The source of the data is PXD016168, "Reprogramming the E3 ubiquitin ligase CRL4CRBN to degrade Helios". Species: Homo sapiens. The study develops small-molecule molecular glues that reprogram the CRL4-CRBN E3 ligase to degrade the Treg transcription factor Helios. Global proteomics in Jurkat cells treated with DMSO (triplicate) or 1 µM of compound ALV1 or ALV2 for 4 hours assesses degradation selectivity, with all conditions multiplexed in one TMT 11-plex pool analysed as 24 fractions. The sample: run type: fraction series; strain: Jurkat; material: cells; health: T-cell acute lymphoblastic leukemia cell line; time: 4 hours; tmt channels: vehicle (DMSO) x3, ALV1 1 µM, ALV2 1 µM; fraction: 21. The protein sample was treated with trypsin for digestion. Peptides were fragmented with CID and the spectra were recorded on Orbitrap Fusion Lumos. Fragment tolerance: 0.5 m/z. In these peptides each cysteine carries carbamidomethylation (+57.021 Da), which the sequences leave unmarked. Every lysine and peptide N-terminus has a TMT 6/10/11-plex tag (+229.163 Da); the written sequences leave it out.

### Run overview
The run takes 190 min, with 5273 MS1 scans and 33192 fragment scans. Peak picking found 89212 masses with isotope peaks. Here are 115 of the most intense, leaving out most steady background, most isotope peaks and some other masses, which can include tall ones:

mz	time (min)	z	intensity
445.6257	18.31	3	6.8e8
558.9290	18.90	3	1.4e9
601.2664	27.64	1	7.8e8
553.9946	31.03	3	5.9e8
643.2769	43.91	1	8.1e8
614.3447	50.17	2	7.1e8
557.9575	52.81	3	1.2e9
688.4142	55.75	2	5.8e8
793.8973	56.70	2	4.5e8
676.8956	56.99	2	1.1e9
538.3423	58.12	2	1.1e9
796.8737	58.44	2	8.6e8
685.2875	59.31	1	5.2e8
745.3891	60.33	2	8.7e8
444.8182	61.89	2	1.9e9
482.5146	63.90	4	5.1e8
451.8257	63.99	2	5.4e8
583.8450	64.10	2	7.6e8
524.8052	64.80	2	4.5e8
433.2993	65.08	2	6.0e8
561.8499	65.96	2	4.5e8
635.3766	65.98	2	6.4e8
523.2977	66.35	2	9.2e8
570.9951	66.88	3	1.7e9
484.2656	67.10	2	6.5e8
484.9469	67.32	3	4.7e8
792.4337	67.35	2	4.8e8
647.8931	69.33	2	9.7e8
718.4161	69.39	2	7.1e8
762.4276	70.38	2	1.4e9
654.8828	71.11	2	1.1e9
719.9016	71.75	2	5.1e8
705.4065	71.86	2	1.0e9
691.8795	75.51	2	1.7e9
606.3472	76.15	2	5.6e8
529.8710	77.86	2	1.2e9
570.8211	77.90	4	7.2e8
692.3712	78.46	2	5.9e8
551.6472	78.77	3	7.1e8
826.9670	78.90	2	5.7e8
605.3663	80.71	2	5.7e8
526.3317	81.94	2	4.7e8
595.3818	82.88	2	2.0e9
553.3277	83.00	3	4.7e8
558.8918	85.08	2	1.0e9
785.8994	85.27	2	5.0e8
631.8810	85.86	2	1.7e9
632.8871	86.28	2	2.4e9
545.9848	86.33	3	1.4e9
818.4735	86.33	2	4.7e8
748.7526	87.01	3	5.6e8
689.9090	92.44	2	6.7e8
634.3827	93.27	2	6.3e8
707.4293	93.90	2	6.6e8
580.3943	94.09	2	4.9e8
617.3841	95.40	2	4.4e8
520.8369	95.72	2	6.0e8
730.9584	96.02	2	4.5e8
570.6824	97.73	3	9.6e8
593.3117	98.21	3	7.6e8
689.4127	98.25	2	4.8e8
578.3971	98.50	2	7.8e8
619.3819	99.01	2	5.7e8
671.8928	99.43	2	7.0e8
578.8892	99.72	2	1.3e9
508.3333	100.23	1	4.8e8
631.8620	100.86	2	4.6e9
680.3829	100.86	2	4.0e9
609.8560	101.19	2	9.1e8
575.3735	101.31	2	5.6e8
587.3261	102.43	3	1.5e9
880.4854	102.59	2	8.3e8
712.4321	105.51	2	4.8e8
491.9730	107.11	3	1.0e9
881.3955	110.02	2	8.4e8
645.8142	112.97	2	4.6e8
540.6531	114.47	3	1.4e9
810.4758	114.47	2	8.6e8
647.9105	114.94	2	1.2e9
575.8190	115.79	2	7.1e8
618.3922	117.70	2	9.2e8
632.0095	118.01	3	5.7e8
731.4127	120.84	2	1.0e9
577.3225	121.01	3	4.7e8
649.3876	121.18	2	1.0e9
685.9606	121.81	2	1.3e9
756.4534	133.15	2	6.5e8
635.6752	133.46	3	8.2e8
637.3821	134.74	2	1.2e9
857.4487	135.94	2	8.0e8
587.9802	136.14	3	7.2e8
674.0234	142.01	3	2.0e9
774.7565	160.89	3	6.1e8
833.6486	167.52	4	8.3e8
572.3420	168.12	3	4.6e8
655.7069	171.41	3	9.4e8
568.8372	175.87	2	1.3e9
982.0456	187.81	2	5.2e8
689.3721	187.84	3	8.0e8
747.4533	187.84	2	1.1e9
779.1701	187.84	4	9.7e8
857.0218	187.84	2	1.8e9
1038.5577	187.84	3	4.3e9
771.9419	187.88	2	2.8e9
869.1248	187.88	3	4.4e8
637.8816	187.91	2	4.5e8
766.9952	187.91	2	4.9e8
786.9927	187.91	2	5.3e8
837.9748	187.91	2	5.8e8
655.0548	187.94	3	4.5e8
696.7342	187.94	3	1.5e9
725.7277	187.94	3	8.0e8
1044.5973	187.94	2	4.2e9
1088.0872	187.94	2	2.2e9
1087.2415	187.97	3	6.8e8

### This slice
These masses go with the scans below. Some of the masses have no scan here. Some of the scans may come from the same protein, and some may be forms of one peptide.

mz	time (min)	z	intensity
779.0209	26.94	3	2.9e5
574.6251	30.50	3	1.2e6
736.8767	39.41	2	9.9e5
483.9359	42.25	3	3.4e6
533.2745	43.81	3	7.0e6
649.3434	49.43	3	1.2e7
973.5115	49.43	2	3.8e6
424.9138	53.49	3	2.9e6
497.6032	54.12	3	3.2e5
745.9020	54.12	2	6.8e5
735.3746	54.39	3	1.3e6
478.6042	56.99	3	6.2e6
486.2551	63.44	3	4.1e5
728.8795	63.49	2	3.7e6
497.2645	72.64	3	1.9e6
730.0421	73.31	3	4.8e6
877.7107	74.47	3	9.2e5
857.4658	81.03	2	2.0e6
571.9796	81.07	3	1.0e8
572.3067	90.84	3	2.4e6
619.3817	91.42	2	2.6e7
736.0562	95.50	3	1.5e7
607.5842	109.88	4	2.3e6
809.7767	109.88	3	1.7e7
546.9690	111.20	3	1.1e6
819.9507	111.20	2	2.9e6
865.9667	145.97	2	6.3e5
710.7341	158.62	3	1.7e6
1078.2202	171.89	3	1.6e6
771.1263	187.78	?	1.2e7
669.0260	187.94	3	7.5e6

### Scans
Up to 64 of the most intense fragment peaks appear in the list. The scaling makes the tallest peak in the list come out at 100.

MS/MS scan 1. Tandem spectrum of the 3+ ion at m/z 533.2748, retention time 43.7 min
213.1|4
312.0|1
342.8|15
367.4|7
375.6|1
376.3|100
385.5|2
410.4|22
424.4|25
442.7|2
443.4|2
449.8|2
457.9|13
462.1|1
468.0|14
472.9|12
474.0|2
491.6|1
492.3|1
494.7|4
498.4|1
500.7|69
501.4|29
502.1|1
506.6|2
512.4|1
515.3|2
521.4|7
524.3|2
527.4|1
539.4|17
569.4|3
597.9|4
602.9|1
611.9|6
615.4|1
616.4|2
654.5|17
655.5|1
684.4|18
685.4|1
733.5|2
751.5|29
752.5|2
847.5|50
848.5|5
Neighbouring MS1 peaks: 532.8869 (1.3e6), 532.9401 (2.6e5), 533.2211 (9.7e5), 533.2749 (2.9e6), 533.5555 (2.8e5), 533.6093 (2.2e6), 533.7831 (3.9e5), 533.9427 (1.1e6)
Peptide: HMADYPDYK (confidence 99%)
Assignments:
y_1 376.3
y_2 539.4
y_3 654.5
y_4 751.5
y_5++ 457.9
b_1 367.4
b_3 569.4
b_4 684.4
b_4++ 342.8
b_5 847.5
b_5++ 424.4
b_6++ 472.9
b_8++ 611.9
y_3 isotope 655.5
b_4 isotope 685.4
y_4 isotope 752.5
b_5 isotope 848.5

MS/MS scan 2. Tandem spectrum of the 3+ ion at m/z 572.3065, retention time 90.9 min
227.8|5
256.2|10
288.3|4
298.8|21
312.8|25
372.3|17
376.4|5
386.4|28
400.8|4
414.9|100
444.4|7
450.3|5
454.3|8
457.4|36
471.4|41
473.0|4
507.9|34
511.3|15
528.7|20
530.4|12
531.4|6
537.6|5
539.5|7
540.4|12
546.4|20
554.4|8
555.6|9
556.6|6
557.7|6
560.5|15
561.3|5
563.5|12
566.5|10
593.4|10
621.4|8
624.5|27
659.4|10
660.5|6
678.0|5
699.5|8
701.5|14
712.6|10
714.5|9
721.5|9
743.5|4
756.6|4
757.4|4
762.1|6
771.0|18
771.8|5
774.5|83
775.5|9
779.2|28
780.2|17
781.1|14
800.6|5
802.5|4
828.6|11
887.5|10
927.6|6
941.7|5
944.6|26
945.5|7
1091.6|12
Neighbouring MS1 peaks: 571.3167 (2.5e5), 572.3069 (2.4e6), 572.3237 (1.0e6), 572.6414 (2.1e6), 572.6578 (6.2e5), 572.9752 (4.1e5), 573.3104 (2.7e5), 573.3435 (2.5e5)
Peptide: SHGLFGLN[Deamidated]ENQLR (confidence 90%)
Assignments:
y_2 288.3
y_4 530.4
y_5 659.4
y_6 774.5
y_7 887.5
y_7++ 444.4
y_8 944.6
y_8++ 473.0
y_9 1091.6
y_9++ 546.4
b_2 454.3
b_2++ 227.8
b_3 511.3
b_3++ 256.2
b_4 624.5
b_4++ 312.8
b_5++ 386.4
b_6 828.6
b_6++ 414.9
b_7 941.7
b_7++ 471.4
b_9++ 593.4
b_11++ 714.5
b_12++ 771.0
precursor-H2O+++ 566.5
y_4 isotope 531.4
y_6 isotope 775.5
y_8 isotope 945.5

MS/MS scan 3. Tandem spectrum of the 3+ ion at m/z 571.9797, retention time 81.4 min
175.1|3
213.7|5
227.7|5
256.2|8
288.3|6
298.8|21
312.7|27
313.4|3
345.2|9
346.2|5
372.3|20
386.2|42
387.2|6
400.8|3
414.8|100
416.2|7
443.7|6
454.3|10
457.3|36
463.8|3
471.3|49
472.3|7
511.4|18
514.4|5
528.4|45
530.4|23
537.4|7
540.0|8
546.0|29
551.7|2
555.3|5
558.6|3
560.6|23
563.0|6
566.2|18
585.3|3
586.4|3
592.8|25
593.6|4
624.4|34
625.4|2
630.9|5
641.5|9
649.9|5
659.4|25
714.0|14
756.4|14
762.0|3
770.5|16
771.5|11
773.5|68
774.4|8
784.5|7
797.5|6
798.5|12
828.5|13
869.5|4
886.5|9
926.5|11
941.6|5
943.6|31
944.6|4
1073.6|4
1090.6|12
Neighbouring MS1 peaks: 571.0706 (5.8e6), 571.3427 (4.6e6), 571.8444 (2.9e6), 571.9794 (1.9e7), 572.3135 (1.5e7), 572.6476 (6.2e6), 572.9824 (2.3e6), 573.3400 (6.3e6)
Relative to scan 2, this peptide measures about 0.98 Da lighter. Recurring here: that scan's b_6, b_6++, b_7, b_7++, y_2, y_4, y_5 and y_9++.
Peptide: SHGLFGLNENQLR (confidence 99%)
Assignments:
y_1 175.1
y_2 288.3
y_3 416.2
y_4 530.4
y_5 659.4
y_6 773.5
y_7 886.5
y_7++ 443.7
y_8 943.6
y_9 1090.6
y_9++ 546.0
y_11++ 630.9
b_2 454.3
b_2++ 227.7
b_3 511.4
b_3++ 256.2
b_4 624.4
b_4++ 312.7
b_5++ 386.2
b_6 828.5
b_6++ 414.8
b_7 941.6
b_7++ 471.3
b_8++ 528.4
b_9++ 592.8
b_10++ 649.9
b_11++ 714.0
b_12++ 770.5
y_6-NH3 756.4
y_7-NH3 869.5
y_8-NH3 926.5
y_9-NH3 1073.6
precursor-H2O+++ 566.2
b_4 isotope 625.4
y_6 isotope 774.4
y_8 isotope 944.6

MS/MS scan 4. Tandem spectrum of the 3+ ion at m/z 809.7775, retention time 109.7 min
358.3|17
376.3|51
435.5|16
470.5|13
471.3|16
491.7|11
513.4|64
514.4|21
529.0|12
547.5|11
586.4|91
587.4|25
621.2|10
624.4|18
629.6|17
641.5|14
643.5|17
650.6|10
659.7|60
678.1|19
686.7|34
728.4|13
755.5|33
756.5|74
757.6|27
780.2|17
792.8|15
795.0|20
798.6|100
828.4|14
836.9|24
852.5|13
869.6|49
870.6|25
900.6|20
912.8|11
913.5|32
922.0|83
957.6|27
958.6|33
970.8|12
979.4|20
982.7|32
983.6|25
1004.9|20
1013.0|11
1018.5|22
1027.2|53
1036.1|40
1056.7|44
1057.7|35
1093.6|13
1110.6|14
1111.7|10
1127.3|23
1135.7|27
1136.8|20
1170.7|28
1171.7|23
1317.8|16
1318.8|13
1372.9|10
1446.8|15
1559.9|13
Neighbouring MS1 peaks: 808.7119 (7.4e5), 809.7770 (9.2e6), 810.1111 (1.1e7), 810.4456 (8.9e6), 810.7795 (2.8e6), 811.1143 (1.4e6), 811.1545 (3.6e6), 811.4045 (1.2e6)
Peptide: QIDGIGSGVNFQLNNQHK (confidence 99%)
Assignments:
y_1 376.3
y_2 513.4
y_3 641.5
y_4 755.5
y_5 869.6
y_5++ 435.5
y_6 982.7
y_7 1110.6
y_8++ 629.6
y_9++ 686.7
y_15++ 922.0
y_16++ 979.4
b_1 358.3
b_2 471.3
b_3 586.4
b_4 643.5
b_5 756.5
b_7 900.6
b_8 957.6
b_9 1056.7
b_9++ 529.0
b_10 1170.7
b_11 1317.8
b_11++ 659.7
b_13++ 780.2
y_3-NH3 624.4
b_11-H2O++ 650.6
b_14++ or y_13++ 836.9
y_2 isotope 514.4
b_3 isotope 587.4
b_5 isotope 757.6
y_5 isotope 870.6
y_6 isotope 983.6
b_9 isotope 1057.7
y_7 isotope 1111.7
b_10 isotope 1171.7
b_11 isotope 1318.8

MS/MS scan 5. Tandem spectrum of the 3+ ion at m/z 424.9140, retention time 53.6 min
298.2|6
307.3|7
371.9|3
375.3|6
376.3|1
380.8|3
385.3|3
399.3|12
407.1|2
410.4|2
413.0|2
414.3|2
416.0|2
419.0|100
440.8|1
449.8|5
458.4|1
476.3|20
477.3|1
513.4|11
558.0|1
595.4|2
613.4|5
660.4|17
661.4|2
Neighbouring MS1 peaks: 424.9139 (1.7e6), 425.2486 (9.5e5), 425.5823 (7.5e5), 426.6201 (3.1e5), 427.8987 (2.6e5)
Peptide: PSVFHTLSR (confidence 99%)
Assignments:
y_3 375.3
y_4 476.3
y_5 613.4
y_5++ 307.3
y_6++ 380.8
b_2 414.3
b_3 513.4
b_4 660.4
b_5++ 399.3
b_6++ 449.8
y_5-H2O++ 298.2
precursor-H2O+++ 419.0
y_3 isotope 376.3
y_4 isotope 477.3
b_4 isotope 661.4

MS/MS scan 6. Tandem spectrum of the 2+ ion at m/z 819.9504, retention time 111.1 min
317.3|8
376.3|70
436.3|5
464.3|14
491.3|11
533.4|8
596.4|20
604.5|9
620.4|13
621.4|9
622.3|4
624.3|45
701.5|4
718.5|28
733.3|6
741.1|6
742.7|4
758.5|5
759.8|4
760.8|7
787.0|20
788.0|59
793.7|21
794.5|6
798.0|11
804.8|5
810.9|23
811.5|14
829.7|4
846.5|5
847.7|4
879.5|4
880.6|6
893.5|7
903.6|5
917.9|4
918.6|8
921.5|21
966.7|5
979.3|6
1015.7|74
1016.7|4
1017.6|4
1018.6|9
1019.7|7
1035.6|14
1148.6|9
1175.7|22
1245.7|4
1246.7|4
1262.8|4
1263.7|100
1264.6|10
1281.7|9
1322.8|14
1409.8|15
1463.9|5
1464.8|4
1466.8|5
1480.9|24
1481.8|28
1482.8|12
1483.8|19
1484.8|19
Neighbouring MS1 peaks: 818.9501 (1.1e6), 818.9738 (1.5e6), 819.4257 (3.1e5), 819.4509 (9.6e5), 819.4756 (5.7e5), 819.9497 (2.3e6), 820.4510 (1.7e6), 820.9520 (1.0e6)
Peptide: SFCPTVNLDK (confidence 99%)
Assignments:
y_1 376.3
y_2 491.3
y_3 604.5
y_4 718.5
y_6 918.6
y_7 1015.7
y_8 1175.7
y_9 1322.8
b_1 317.3
b_2 464.3
b_3 624.3
b_6 921.5
b_7 1035.6
b_8 1148.6
b_9 1263.7
y_4-NH3 701.5
b_6-H2O 903.6
b_7-NH3 1018.6
b_9-H2O 1245.7
a_2 436.3
a_3 596.4
a_6 893.5
precursor-H2O++ 810.9
y_7 isotope 1016.7
b_7-NH3 isotope 1019.7
b_9 isotope 1264.6

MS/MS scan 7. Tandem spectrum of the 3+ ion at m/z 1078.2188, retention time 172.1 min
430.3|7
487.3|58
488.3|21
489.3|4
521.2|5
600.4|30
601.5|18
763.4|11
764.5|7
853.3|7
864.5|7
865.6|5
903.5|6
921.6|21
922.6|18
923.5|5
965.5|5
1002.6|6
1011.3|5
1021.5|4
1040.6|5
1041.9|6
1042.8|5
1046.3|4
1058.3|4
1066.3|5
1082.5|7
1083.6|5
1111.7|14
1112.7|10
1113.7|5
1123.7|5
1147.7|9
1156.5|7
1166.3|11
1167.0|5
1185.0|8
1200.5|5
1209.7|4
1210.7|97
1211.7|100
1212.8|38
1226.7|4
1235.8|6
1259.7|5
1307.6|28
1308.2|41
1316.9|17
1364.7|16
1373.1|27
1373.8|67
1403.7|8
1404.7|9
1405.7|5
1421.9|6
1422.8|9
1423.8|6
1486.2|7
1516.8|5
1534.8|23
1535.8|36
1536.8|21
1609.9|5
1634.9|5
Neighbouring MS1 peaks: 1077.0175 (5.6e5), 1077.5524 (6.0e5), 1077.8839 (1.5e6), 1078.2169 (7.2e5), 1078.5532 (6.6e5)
Peptide: SIPEQANAAVPDSVALESDSVGTYLPGASR with an M+2 precursor (confidence 60%); or SIPEQAN[Deamidated]AAVPDSVALESDSVGTYLPGASR with an M+1 precursor (confidence 20%); or SIPEQ[Deamidated]ANAAVPDSVALESDSVGTYLPGASR with an M+1 precursor (confidence 5%)
Deamidation and a 13C precursor both add about 1 Da.
Assignments (top candidate):
y_5 487.3
y_6 600.4
y_7 763.4
y_8 864.5
y_9 921.6
y_20++ 1011.3
b_2 430.3
b_8 1040.6
b_9 1111.7
b_10 1210.7
b_12 1422.8
b_25++ 1373.1
y_9-H2O 903.5
y_15-NH3 1534.8
b_12-H2O 1404.7
y_5 isotope 488.3
y_8 isotope 865.6
b_9 isotope 1112.7
b_12 isotope 1423.8

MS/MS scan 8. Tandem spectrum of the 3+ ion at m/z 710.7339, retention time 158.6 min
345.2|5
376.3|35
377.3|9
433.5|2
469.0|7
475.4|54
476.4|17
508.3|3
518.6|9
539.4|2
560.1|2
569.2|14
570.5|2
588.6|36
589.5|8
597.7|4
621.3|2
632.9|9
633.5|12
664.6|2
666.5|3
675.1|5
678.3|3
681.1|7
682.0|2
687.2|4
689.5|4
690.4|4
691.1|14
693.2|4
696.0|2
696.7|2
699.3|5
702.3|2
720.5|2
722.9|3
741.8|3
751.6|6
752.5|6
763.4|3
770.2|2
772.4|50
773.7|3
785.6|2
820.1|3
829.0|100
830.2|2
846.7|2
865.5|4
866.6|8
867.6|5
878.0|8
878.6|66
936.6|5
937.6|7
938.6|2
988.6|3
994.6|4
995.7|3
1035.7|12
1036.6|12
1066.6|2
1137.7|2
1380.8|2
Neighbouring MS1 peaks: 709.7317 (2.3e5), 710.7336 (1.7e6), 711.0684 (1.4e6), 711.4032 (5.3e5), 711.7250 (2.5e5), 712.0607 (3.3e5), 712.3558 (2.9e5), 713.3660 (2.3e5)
Peptide: TSGNYLAVTGADYIVK (confidence 99%)
Assignments:
y_1 376.3
y_2 475.4
y_3 588.6
y_4 751.6
y_5 866.6
y_6 937.6
y_7 994.6
y_10++ 633.5
b_5 752.5
b_6 865.5
b_7 936.6
b_8 1035.7
b_8++ 518.6
b_9++ 569.2
b_11++ 632.9
b_15++ 878.0
y_3-H2O 570.5
y_1 isotope 377.3
y_2 isotope 476.4
y_3 isotope 589.5
y_5 isotope 867.6
y_6 isotope 938.6

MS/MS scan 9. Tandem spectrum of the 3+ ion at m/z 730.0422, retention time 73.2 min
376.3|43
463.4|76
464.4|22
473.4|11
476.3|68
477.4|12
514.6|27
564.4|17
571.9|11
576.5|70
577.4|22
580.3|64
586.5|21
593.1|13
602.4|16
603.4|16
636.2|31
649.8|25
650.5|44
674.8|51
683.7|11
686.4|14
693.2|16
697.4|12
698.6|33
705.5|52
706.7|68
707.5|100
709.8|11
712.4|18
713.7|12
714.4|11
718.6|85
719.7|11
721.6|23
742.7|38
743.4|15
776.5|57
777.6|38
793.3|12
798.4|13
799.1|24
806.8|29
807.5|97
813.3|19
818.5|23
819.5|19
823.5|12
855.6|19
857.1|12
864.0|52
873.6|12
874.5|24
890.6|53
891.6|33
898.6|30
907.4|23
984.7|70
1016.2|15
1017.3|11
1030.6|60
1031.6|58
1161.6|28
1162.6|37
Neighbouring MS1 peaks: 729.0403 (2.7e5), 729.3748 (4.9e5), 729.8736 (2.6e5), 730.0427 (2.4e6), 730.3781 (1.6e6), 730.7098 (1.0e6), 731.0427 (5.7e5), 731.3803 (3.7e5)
Peptide: IMEQSPDMHNAEISK (confidence 99%)
Assignments:
y_1 376.3
y_2 463.4
y_3 576.5
y_4 705.5
y_5 776.5
y_6 890.6
y_7++ 514.6
y_8++ 580.3
b_3 603.4
b_5 818.5
b_7 1030.6
b_8 1161.6
b_9++ 649.8
b_11++ 742.7
b_12++ 806.8
y_2 isotope 464.4
y_3 isotope 577.4
y_6 isotope 891.6

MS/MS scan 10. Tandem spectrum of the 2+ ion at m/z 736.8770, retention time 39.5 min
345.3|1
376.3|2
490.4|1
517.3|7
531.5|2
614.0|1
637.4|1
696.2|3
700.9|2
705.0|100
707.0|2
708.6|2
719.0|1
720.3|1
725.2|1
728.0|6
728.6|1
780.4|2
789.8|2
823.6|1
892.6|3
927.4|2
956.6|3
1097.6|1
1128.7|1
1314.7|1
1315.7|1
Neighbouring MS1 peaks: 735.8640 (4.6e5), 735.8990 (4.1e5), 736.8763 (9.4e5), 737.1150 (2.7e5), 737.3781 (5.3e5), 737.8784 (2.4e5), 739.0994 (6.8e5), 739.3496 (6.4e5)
Peptide: DGDM[Oxidation]TAFNK (confidence 90%)
Assignments:
y_1 376.3
y_2 490.4
y_3 637.4
y_6 956.6
b_1 345.3
b_3 517.3
precursor-H2O++ 728.0

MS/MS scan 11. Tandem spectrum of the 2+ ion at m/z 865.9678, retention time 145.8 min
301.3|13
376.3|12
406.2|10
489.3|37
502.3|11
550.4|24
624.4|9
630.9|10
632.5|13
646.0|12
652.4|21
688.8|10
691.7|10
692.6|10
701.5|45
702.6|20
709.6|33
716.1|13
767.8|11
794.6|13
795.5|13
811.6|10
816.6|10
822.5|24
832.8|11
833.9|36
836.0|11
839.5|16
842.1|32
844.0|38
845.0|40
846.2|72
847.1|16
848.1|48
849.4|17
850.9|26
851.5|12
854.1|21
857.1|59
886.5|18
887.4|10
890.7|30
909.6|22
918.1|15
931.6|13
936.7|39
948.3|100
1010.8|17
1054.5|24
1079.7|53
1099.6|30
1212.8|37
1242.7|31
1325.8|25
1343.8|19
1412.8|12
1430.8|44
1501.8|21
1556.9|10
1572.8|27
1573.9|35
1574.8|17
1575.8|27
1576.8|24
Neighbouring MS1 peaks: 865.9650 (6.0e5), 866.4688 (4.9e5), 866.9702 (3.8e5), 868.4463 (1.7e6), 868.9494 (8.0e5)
Peptide: ASTYGLNYLLSGSR (confidence 99%)
Assignments:
y_4 406.2
y_6 632.5
y_7 795.5
y_8 909.6
y_10 1079.7
y_11 1242.7
y_12 1343.8
y_13 1430.8
y_13++ 716.1
b_1 301.3
b_3 489.3
b_4 652.4
b_5 709.6
b_6 822.5
b_7 936.7
b_8 1099.6
b_9 1212.8
b_10 1325.8
b_11 1412.8
b_13 1556.9
y_5-NH3 502.3
a_4 624.4
a_6 794.6
precursor-H2O++ 857.1

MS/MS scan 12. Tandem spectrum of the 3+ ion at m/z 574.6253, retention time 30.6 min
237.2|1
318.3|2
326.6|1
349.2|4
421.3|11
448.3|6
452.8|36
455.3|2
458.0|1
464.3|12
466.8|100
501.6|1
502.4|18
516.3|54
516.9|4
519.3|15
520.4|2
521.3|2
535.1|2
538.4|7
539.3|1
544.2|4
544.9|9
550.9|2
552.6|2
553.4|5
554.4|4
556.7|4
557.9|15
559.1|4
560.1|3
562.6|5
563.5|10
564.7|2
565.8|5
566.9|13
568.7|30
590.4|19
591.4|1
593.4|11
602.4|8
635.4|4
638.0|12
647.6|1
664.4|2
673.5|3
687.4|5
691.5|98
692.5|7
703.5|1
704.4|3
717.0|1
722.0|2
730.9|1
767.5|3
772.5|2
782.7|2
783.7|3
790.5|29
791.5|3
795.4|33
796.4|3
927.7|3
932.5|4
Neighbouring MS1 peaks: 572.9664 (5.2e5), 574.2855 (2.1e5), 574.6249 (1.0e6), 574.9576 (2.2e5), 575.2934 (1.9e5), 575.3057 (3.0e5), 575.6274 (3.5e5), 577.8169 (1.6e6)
Peptide: SFGGGCHVTAAVSSR (confidence 99%)
Assignments:
y_3 349.2
y_4 448.3
y_5 519.3
y_6 590.4
y_7 691.5
y_8 790.5
y_9 927.7
y_10++ 544.2
b_5 635.4
b_6 795.4
b_7 932.5
b_7++ 466.8
b_8++ 516.3
b_9++ 566.9
b_10++ 602.4
b_11++ 638.0
b_12++ 687.4
y_5-NH3 502.4
b_9-H2O++ 557.9
b_10-H2O++ 593.4
a_6 767.5
b_2 or y_9++ 464.3
precursor-H2O+++ 568.7
y_5 isotope 520.4
y_6 isotope 591.4
y_7 isotope 692.5
y_8 isotope 791.5
b_6 isotope 796.4

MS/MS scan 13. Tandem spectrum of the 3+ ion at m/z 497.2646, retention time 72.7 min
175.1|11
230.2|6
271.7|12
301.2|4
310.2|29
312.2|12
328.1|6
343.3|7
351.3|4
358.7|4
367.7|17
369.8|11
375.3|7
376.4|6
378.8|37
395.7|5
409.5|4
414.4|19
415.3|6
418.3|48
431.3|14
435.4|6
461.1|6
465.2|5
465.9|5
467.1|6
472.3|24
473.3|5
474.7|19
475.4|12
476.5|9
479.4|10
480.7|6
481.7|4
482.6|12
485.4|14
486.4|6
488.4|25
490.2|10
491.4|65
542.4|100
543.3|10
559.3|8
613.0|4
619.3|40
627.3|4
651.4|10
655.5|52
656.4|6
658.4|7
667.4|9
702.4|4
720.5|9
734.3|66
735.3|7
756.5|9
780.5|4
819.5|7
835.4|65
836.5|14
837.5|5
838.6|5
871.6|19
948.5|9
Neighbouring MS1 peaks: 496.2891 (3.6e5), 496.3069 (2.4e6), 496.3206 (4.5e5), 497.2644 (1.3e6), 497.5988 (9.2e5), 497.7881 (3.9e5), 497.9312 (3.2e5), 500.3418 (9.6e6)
Peptide: ALQITDFCHR (confidence 99%)
Assignments:
y_1 175.1
y_2 312.2
y_3 472.3
y_4 619.3
y_4++ 310.2
y_5 734.3
y_5++ 367.7
y_6 835.4
y_6++ 418.3
y_7 948.5
y_7++ 474.7
b_1 301.2
b_2 414.4
b_3 542.4
b_3++ 271.7
b_4 655.5
b_5 756.5
b_5++ 378.8
b_6 871.6
b_9++ 658.4
b_5-H2O++ 369.8
precursor-H2O+++ 491.4
b_2 isotope 415.3
y_3 isotope 473.3
b_3 isotope 543.3
b_4 isotope 656.4
y_5 isotope 735.3
y_6 isotope 836.5

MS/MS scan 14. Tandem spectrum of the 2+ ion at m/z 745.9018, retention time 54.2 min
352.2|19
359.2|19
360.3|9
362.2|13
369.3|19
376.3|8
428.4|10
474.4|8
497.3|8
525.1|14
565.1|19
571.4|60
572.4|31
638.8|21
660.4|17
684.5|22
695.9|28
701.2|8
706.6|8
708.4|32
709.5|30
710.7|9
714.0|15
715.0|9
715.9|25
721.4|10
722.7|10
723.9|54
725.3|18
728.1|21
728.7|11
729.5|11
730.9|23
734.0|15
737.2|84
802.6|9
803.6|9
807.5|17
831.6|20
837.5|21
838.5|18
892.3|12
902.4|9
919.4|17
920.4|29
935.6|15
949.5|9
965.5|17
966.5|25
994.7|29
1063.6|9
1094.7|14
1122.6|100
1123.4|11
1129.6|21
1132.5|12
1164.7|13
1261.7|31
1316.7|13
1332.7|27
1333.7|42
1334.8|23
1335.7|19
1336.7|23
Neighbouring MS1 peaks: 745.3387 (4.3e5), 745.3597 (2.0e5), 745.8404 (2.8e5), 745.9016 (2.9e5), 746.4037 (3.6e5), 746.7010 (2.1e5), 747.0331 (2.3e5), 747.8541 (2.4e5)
Peptide: PTQQFYQPPR (confidence 99%)
Assignments:
y_3 369.3
y_4 497.3
y_5 660.4
y_6 807.5
y_7 935.6
y_8 1063.6
y_9 1164.7
b_2 428.4
b_4 684.5
b_5 831.6
b_6 994.7
b_7 1122.6
b_9 1316.7
y_3-NH3 352.2
precursor-H2O++ 737.2

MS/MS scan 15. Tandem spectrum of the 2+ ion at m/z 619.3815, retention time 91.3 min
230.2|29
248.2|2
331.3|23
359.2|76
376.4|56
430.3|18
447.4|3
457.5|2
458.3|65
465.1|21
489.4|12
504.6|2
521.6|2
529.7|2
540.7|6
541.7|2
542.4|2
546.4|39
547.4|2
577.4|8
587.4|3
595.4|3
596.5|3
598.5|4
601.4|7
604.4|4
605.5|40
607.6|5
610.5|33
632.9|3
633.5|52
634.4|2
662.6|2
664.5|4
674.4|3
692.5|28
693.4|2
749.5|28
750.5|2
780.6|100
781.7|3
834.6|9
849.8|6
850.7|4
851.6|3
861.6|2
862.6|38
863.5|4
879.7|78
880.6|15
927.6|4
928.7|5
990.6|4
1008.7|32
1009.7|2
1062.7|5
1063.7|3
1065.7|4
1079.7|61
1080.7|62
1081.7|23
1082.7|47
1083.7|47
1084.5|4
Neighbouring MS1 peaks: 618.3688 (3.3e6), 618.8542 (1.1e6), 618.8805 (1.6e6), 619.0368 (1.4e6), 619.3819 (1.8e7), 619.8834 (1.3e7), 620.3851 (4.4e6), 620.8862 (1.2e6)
Peptide: EVFSGIK (confidence 99%)
Assignments:
y_1 376.4
y_2 489.4
y_3 546.4
y_4 633.5
y_5 780.6
y_6 879.7
b_1 359.2
b_2 458.3
b_3 605.5
b_4 692.5
b_5 749.5
b_6 862.6
y_6-H2O 861.6
b_3-H2O 587.4
b_4-H2O 674.4
a_1 331.3
a_2 430.3
a_3 577.4
a_4 664.5
a_6 834.6
precursor-H2O++ 610.5
y_3 isotope 547.4
y_4 isotope 634.4
b_4 isotope 693.4
b_5 isotope 750.5
y_5 isotope 781.7
b_6 isotope 863.5
y_6 isotope 880.6

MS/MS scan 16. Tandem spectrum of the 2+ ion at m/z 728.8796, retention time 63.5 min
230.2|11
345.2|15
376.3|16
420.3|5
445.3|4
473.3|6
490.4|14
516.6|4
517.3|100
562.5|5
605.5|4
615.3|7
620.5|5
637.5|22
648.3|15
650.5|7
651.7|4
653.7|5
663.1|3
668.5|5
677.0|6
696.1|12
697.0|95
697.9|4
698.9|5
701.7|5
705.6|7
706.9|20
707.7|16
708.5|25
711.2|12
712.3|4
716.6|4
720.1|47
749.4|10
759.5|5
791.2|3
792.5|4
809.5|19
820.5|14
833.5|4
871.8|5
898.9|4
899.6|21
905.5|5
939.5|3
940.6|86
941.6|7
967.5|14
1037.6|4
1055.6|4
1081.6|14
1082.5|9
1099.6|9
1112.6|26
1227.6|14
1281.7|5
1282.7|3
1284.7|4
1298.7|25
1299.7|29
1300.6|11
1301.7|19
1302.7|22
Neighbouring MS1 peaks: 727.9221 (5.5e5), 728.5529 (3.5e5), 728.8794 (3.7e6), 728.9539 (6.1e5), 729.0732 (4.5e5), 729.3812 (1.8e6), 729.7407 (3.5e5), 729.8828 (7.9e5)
Compared with scan 10, the neutral mass is about 15.99 Da lighter. Recurring here: scan 10's b_1, b_3, y_1, y_2 and y_3. Shifted by that mass: scan 10's y_6 to 940.6.
Peptide: DGDMTAFNK (confidence 99%)
Assignments:
y_1 376.3
y_2 490.4
y_3 637.5
y_4 708.5
y_5 809.5
y_6 940.6
y_7 1055.6
y_8 1112.6
b_1 345.2
b_3 517.3
b_4 648.3
b_5 749.4
b_6 820.5
b_7 967.5
b_8 1081.6
y_2-NH3 473.3
y_3-NH3 620.5
y_7-H2O 1037.6
a_7 939.5
precursor-H2O++ 720.1
y_6 isotope 941.6
b_8 isotope 1082.5

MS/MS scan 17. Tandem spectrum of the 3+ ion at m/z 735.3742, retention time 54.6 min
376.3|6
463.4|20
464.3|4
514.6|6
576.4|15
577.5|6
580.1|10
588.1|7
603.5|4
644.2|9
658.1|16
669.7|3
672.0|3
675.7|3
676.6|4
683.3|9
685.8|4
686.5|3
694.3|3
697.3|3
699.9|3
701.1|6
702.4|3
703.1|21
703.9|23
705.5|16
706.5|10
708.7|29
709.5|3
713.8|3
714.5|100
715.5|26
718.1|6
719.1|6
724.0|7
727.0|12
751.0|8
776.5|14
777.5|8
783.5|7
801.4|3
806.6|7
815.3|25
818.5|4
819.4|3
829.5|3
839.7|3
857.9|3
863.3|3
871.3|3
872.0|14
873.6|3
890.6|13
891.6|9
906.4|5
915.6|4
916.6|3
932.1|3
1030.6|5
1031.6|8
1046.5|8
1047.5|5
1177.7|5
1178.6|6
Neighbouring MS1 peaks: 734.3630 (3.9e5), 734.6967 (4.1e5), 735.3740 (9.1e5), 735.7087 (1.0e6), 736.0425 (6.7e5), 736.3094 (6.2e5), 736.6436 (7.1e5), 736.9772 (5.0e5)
Compared with scan 9, this peptide measures about 16.00 Da heavier. Shared peaks include scan 9's b_5, b_7, y_1, y_2, y_3, y_4, y_5 and y_6. Shifted by that mass, divided by the ion's charge: that scan's b_8 to 1177.7, b_9++ to 658.1, b_12++ to 815.3.
Peptide: IMEQSPDM[Oxidation]HNAEISK (confidence 85%); or IM[Oxidation]EQSPDMHNAEISK (confidence 10%)
Same sequence; the site is what is uncertain.
Assignments (top candidate):
y_1 376.3
y_2 463.4
y_3 576.4
y_4 705.5
y_5 776.5
y_6 890.6
b_3 603.5
b_5 818.5
b_6 915.6
b_7 1030.6
b_8 1177.7
b_9++ 658.1
b_12++ 815.3
b_4-NH3 or b_10++ 714.5
y_2 isotope 464.3
y_3 isotope 577.5
y_5 isotope 777.5
b_5 isotope 819.4
y_6 isotope 891.6
b_6 isotope 916.6

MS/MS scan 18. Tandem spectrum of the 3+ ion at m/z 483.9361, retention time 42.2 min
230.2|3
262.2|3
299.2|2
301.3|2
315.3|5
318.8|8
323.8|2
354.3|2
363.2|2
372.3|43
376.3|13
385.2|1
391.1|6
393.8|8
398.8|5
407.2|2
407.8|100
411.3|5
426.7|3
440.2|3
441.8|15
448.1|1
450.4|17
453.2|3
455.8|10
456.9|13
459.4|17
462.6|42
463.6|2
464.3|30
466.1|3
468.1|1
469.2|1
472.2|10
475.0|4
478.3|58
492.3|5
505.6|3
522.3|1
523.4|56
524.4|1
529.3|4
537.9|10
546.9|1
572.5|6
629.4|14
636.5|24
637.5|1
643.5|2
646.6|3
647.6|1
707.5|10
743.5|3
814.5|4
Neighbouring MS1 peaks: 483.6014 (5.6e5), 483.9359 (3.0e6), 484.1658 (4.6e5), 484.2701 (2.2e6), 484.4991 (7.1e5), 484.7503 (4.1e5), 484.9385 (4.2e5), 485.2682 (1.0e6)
Peptide: FDHNAIM[Oxidation]K (confidence 99%)
Assignments:
y_1 376.3
y_2 523.4
y_2++ 262.2
y_3 636.5
y_3++ 318.8
y_4 707.5
y_5++ 411.3
b_2 492.3
b_3 629.4
b_3++ 315.3
b_4 743.5
b_4++ 372.3
b_5 814.5
b_5++ 407.8
b_5-H2O++ 398.8
a_2 or b_6++ 464.3
precursor-H2O+++ 478.3
y_2 isotope 524.4
y_3 isotope 637.5

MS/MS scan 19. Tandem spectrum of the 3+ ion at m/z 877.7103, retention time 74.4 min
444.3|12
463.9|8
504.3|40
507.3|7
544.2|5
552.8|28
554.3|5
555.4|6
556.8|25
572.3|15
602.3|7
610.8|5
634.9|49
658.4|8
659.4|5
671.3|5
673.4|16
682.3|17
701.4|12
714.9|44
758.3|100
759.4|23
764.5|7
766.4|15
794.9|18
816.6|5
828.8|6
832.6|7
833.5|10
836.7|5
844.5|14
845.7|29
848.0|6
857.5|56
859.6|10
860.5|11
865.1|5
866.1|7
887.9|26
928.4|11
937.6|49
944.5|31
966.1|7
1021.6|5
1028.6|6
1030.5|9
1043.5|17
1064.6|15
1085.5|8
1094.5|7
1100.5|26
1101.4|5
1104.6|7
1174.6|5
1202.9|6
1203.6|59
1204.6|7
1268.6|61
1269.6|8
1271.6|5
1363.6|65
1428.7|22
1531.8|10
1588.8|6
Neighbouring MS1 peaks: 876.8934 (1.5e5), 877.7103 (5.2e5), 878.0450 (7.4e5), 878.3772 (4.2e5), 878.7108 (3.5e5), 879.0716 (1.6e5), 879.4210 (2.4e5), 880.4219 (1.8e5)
Peptide: CNPGTGQCVCPAGWVGEQCQH (confidence 99%)
Assignments:
y_3 444.3
y_4 572.3
y_5 701.4
y_6 758.3
y_7 857.5
y_8 1043.5
y_9 1100.5
y_11 1268.6
y_11++ 634.9
y_12 1428.7
y_12++ 714.9
y_13++ 764.5
y_14++ 844.5
y_19++ 1064.6
b_2 504.3
b_4 658.4
b_6 816.6
b_7 944.5
b_8 1104.6
b_8++ 552.8
b_9 1203.6
b_10 1363.6
b_10++ 682.3
b_12 1531.8
b_12++ 766.4
b_13 1588.8
b_13++ 794.9
b_14++ 887.9
b_16++ 966.1
b_17++ 1030.5
b_18++ 1094.5
b_19++ 1174.6
y_4-H2O 554.3
y_4-NH3 555.4
b_10-H2O++ 673.4
b_17-H2O++ 1021.6
b_18-H2O++ 1085.5
y_9 isotope 1101.4
b_9 isotope 1204.6
y_11 isotope 1269.6

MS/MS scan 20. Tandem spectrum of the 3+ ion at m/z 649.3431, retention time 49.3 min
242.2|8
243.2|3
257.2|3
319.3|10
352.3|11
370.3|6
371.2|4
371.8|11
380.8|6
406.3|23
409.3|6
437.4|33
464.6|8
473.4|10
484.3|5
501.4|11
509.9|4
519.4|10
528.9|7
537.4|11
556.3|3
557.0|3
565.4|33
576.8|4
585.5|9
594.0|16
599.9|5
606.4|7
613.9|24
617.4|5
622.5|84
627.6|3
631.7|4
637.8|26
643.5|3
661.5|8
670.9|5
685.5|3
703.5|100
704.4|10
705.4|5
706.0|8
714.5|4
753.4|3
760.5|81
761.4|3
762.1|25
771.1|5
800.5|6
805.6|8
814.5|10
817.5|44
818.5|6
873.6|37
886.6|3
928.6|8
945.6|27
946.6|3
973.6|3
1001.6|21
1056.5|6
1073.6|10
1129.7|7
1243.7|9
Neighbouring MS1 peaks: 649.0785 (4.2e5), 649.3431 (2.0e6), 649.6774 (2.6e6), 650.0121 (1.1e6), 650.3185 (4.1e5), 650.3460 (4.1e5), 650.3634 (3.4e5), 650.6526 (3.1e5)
Peptide: ENTSVLQQNPSLSGSR (confidence 99%)
Assignments:
y_3 319.3
y_4 406.3
y_5 519.4
y_6 606.4
y_7 703.5
y_7++ 352.3
y_8 817.5
y_8++ 409.3
y_9 945.6
y_10 1073.6
y_10++ 537.4
y_11++ 594.0
b_2 473.4
b_4 661.5
b_5 760.5
b_6 873.6
b_6++ 437.4
b_7 1001.6
b_8 1129.7
b_8++ 565.4
b_9 1243.7
b_9++ 622.5
b_10++ 670.9
b_11++ 714.5
b_12++ 771.1
b_13++ 814.5
b_15++ 886.6
y_7-H2O 685.5
y_8-NH3 800.5
y_9-NH3 928.6
b_12-H2O++ 762.1
b_13-H2O++ 805.6
a_7 973.6
y_5-H2O or b_7++ 501.4
y_7 isotope 704.4
b_5 isotope 761.4
y_8 isotope 818.5
y_9 isotope 946.6

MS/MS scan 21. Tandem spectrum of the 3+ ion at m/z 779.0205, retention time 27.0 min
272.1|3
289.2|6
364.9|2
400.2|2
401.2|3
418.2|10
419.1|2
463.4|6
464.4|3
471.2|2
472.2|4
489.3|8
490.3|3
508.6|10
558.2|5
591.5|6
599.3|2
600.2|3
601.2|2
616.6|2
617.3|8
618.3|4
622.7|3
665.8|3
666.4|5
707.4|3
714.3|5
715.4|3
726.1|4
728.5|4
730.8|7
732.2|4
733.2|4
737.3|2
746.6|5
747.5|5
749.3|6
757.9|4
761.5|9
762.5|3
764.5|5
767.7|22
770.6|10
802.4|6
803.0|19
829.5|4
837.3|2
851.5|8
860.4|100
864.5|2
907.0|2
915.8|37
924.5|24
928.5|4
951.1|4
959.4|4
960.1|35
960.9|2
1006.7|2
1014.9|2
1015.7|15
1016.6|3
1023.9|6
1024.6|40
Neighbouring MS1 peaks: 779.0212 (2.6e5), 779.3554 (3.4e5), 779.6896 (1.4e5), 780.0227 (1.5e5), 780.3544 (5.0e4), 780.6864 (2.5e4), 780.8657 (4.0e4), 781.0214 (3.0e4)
Peptide: no reliable match

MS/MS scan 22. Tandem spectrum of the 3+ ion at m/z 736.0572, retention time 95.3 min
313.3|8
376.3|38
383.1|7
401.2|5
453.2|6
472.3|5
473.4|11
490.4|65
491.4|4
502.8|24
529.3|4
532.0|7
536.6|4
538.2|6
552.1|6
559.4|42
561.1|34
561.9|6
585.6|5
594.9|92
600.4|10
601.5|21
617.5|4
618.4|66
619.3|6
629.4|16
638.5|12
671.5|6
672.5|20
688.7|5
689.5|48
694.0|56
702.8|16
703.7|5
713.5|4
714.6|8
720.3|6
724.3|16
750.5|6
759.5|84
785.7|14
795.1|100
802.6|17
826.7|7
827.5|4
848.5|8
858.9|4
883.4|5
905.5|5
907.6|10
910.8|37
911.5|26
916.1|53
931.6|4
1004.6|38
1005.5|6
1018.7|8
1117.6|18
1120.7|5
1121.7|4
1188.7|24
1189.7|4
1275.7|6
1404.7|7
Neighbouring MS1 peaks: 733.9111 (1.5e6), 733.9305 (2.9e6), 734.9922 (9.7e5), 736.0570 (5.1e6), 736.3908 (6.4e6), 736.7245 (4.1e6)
Peptide: CSQDQGVLASELAQNK (confidence 99%)
Assignments:
y_1 376.3
y_2 490.4
y_3 618.4
y_4 689.5
y_5 802.6
y_6 931.6
y_7 1018.7
b_4 720.3
b_5 848.5
b_6 905.5
b_7 1004.6
b_7++ 502.8
b_8 1117.6
b_8++ 559.4
b_9 1188.7
b_9++ 594.9
b_10 1275.7
b_10++ 638.5
b_11 1404.7
b_11++ 702.8
b_12++ 759.5
b_13++ 795.1
b_15++ 916.1
y_2-H2O 472.3
y_2-NH3 473.4
y_3-H2O 600.4
y_3-NH3 601.5
y_4-NH3 672.5
b_10-H2O++ 629.4
b_11-H2O++ 694.0
b_12-H2O++ 750.5
y_2 isotope 491.4
y_3 isotope 619.3
b_7 isotope 1005.5
b_9 isotope 1189.7

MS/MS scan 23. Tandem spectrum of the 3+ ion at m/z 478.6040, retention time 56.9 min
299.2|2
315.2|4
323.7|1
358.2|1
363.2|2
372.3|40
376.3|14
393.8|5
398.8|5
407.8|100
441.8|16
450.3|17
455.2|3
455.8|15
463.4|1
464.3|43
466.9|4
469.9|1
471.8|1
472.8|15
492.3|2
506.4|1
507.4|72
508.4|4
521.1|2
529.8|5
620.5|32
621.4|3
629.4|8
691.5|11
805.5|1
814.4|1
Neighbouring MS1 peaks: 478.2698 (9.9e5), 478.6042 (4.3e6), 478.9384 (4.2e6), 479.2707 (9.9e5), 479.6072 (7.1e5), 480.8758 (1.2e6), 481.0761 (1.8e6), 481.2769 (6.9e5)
Compared with scan 18, the neutral mass is about 16.00 Da lighter. The peaks in common include scan 18's b_2, b_3, b_4++, b_5, b_5++ and y_1. Moved by the same mass: scan 18's y_2 to 507.4, y_3 to 620.5, y_4 to 691.5.
Peptide: FDHNAIMK (confidence 99%)
Assignments:
y_1 376.3
y_2 507.4
y_3 620.5
y_4 691.5
y_5 805.5
b_2 492.3
b_3 629.4
b_4++ 372.3
b_5 814.4
b_5++ 407.8
b_5-H2O++ 398.8
b_6-H2O++ 455.2
a_2 or b_6++ 464.3
precursor-H2O+++ 472.8
y_2 isotope 508.4
y_3 isotope 621.4

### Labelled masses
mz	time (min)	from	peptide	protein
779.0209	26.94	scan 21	unknown	-
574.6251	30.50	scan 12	SFGGGCHVTAAVSSR	EIF4ENIF1
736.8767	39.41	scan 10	DGDM[Oxidation]TAFNK	EIF4ENIF1
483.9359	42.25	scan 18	FDHNAIM[Oxidation]K	DCP2
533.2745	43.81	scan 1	HMADYPDYK	SOX11 (or a close relative)
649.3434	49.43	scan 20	ENTSVLQQNPSLSGSR	TAF8
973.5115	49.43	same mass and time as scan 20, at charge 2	ENTSVLQQNPSLSGSR	TAF8
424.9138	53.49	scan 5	PSVFHTLSR	LIG4
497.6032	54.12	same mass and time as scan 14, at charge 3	PTQQFYQPPR	TDRD3
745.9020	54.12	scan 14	PTQQFYQPPR	TDRD3
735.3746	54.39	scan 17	IMEQSPDM[Oxidation]HNAEISK (site uncertain)	SOX11 (or a close relative)
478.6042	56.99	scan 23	FDHNAIMK	DCP2
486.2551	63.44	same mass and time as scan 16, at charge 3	DGDMTAFNK	EIF4ENIF1
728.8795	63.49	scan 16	DGDMTAFNK	EIF4ENIF1
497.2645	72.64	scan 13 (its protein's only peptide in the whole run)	ALQITDFCHR	VPS13D (rests on one peptide)
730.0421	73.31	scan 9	IMEQSPDMHNAEISK	SOX11 (or a close relative)
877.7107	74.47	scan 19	CNPGTGQCVCPAGWVGEQCQH	ATRN
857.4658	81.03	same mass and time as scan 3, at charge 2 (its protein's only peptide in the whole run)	SHGLFGLNENQLR	ZC3HAV1L (rests on one peptide)
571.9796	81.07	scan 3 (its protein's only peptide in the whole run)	SHGLFGLNENQLR	ZC3HAV1L (rests on one peptide)
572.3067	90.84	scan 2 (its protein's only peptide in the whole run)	SHGLFGLN[Deamidated]ENQLR	ZC3HAV1L (rests on one peptide)
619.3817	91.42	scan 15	EVFSGIK	LIG4
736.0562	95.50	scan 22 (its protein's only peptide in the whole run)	CSQDQGVLASELAQNK	CCDC86 (rests on one peptide)
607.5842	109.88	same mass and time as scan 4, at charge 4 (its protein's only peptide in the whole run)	QIDGIGSGVNFQLNNQHK	FBXO4 (rests on one peptide)
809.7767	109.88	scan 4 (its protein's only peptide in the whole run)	QIDGIGSGVNFQLNNQHK	FBXO4 (rests on one peptide)
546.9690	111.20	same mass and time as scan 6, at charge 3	SFCPTVNLDK	RPL27A
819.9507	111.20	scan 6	SFCPTVNLDK	RPL27A
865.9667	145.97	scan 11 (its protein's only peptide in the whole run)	ASTYGLNYLLSGSR	TENT4A (rests on one peptide)
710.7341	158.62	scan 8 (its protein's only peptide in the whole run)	TSGNYLAVTGADYIVK	WDR19 (rests on one peptide)
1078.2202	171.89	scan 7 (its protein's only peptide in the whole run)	SIPEQANAAVPDSVALESDSVGTYLPGASR with an M+2 precursor (uncertain)	VPS13D (rests on one peptide)
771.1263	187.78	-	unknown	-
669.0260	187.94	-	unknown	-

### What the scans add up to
- Scans 1, 9 and 17: 2 peptides of Transcription factor SOX-11 (SOX11, P35716). These scans cover residues 67-81 and 109-117 of its 441 residues. Each could also come from a close relative.
- Scans 5 and 15: 2 peptides of DNA ligase 4 (LIG4, P49917). These scans cover residues 497-505 and 776-782 of its 911 residues.
- Scans 7 and 13: 2 peptides of Intermembrane lipid transfer protein VPS13D (VPS13D, Q5THJ4). These scans cover residues 2592-2621 and 3788-3797 of its 4388 residues.
- Scans 10, 12 and 16: 2 peptides of Eukaryotic translation initiation factor 4E transporter (EIF4ENIF1, Q9NRA8). These scans cover residues 120-134 and 478-486 of its 985 residues.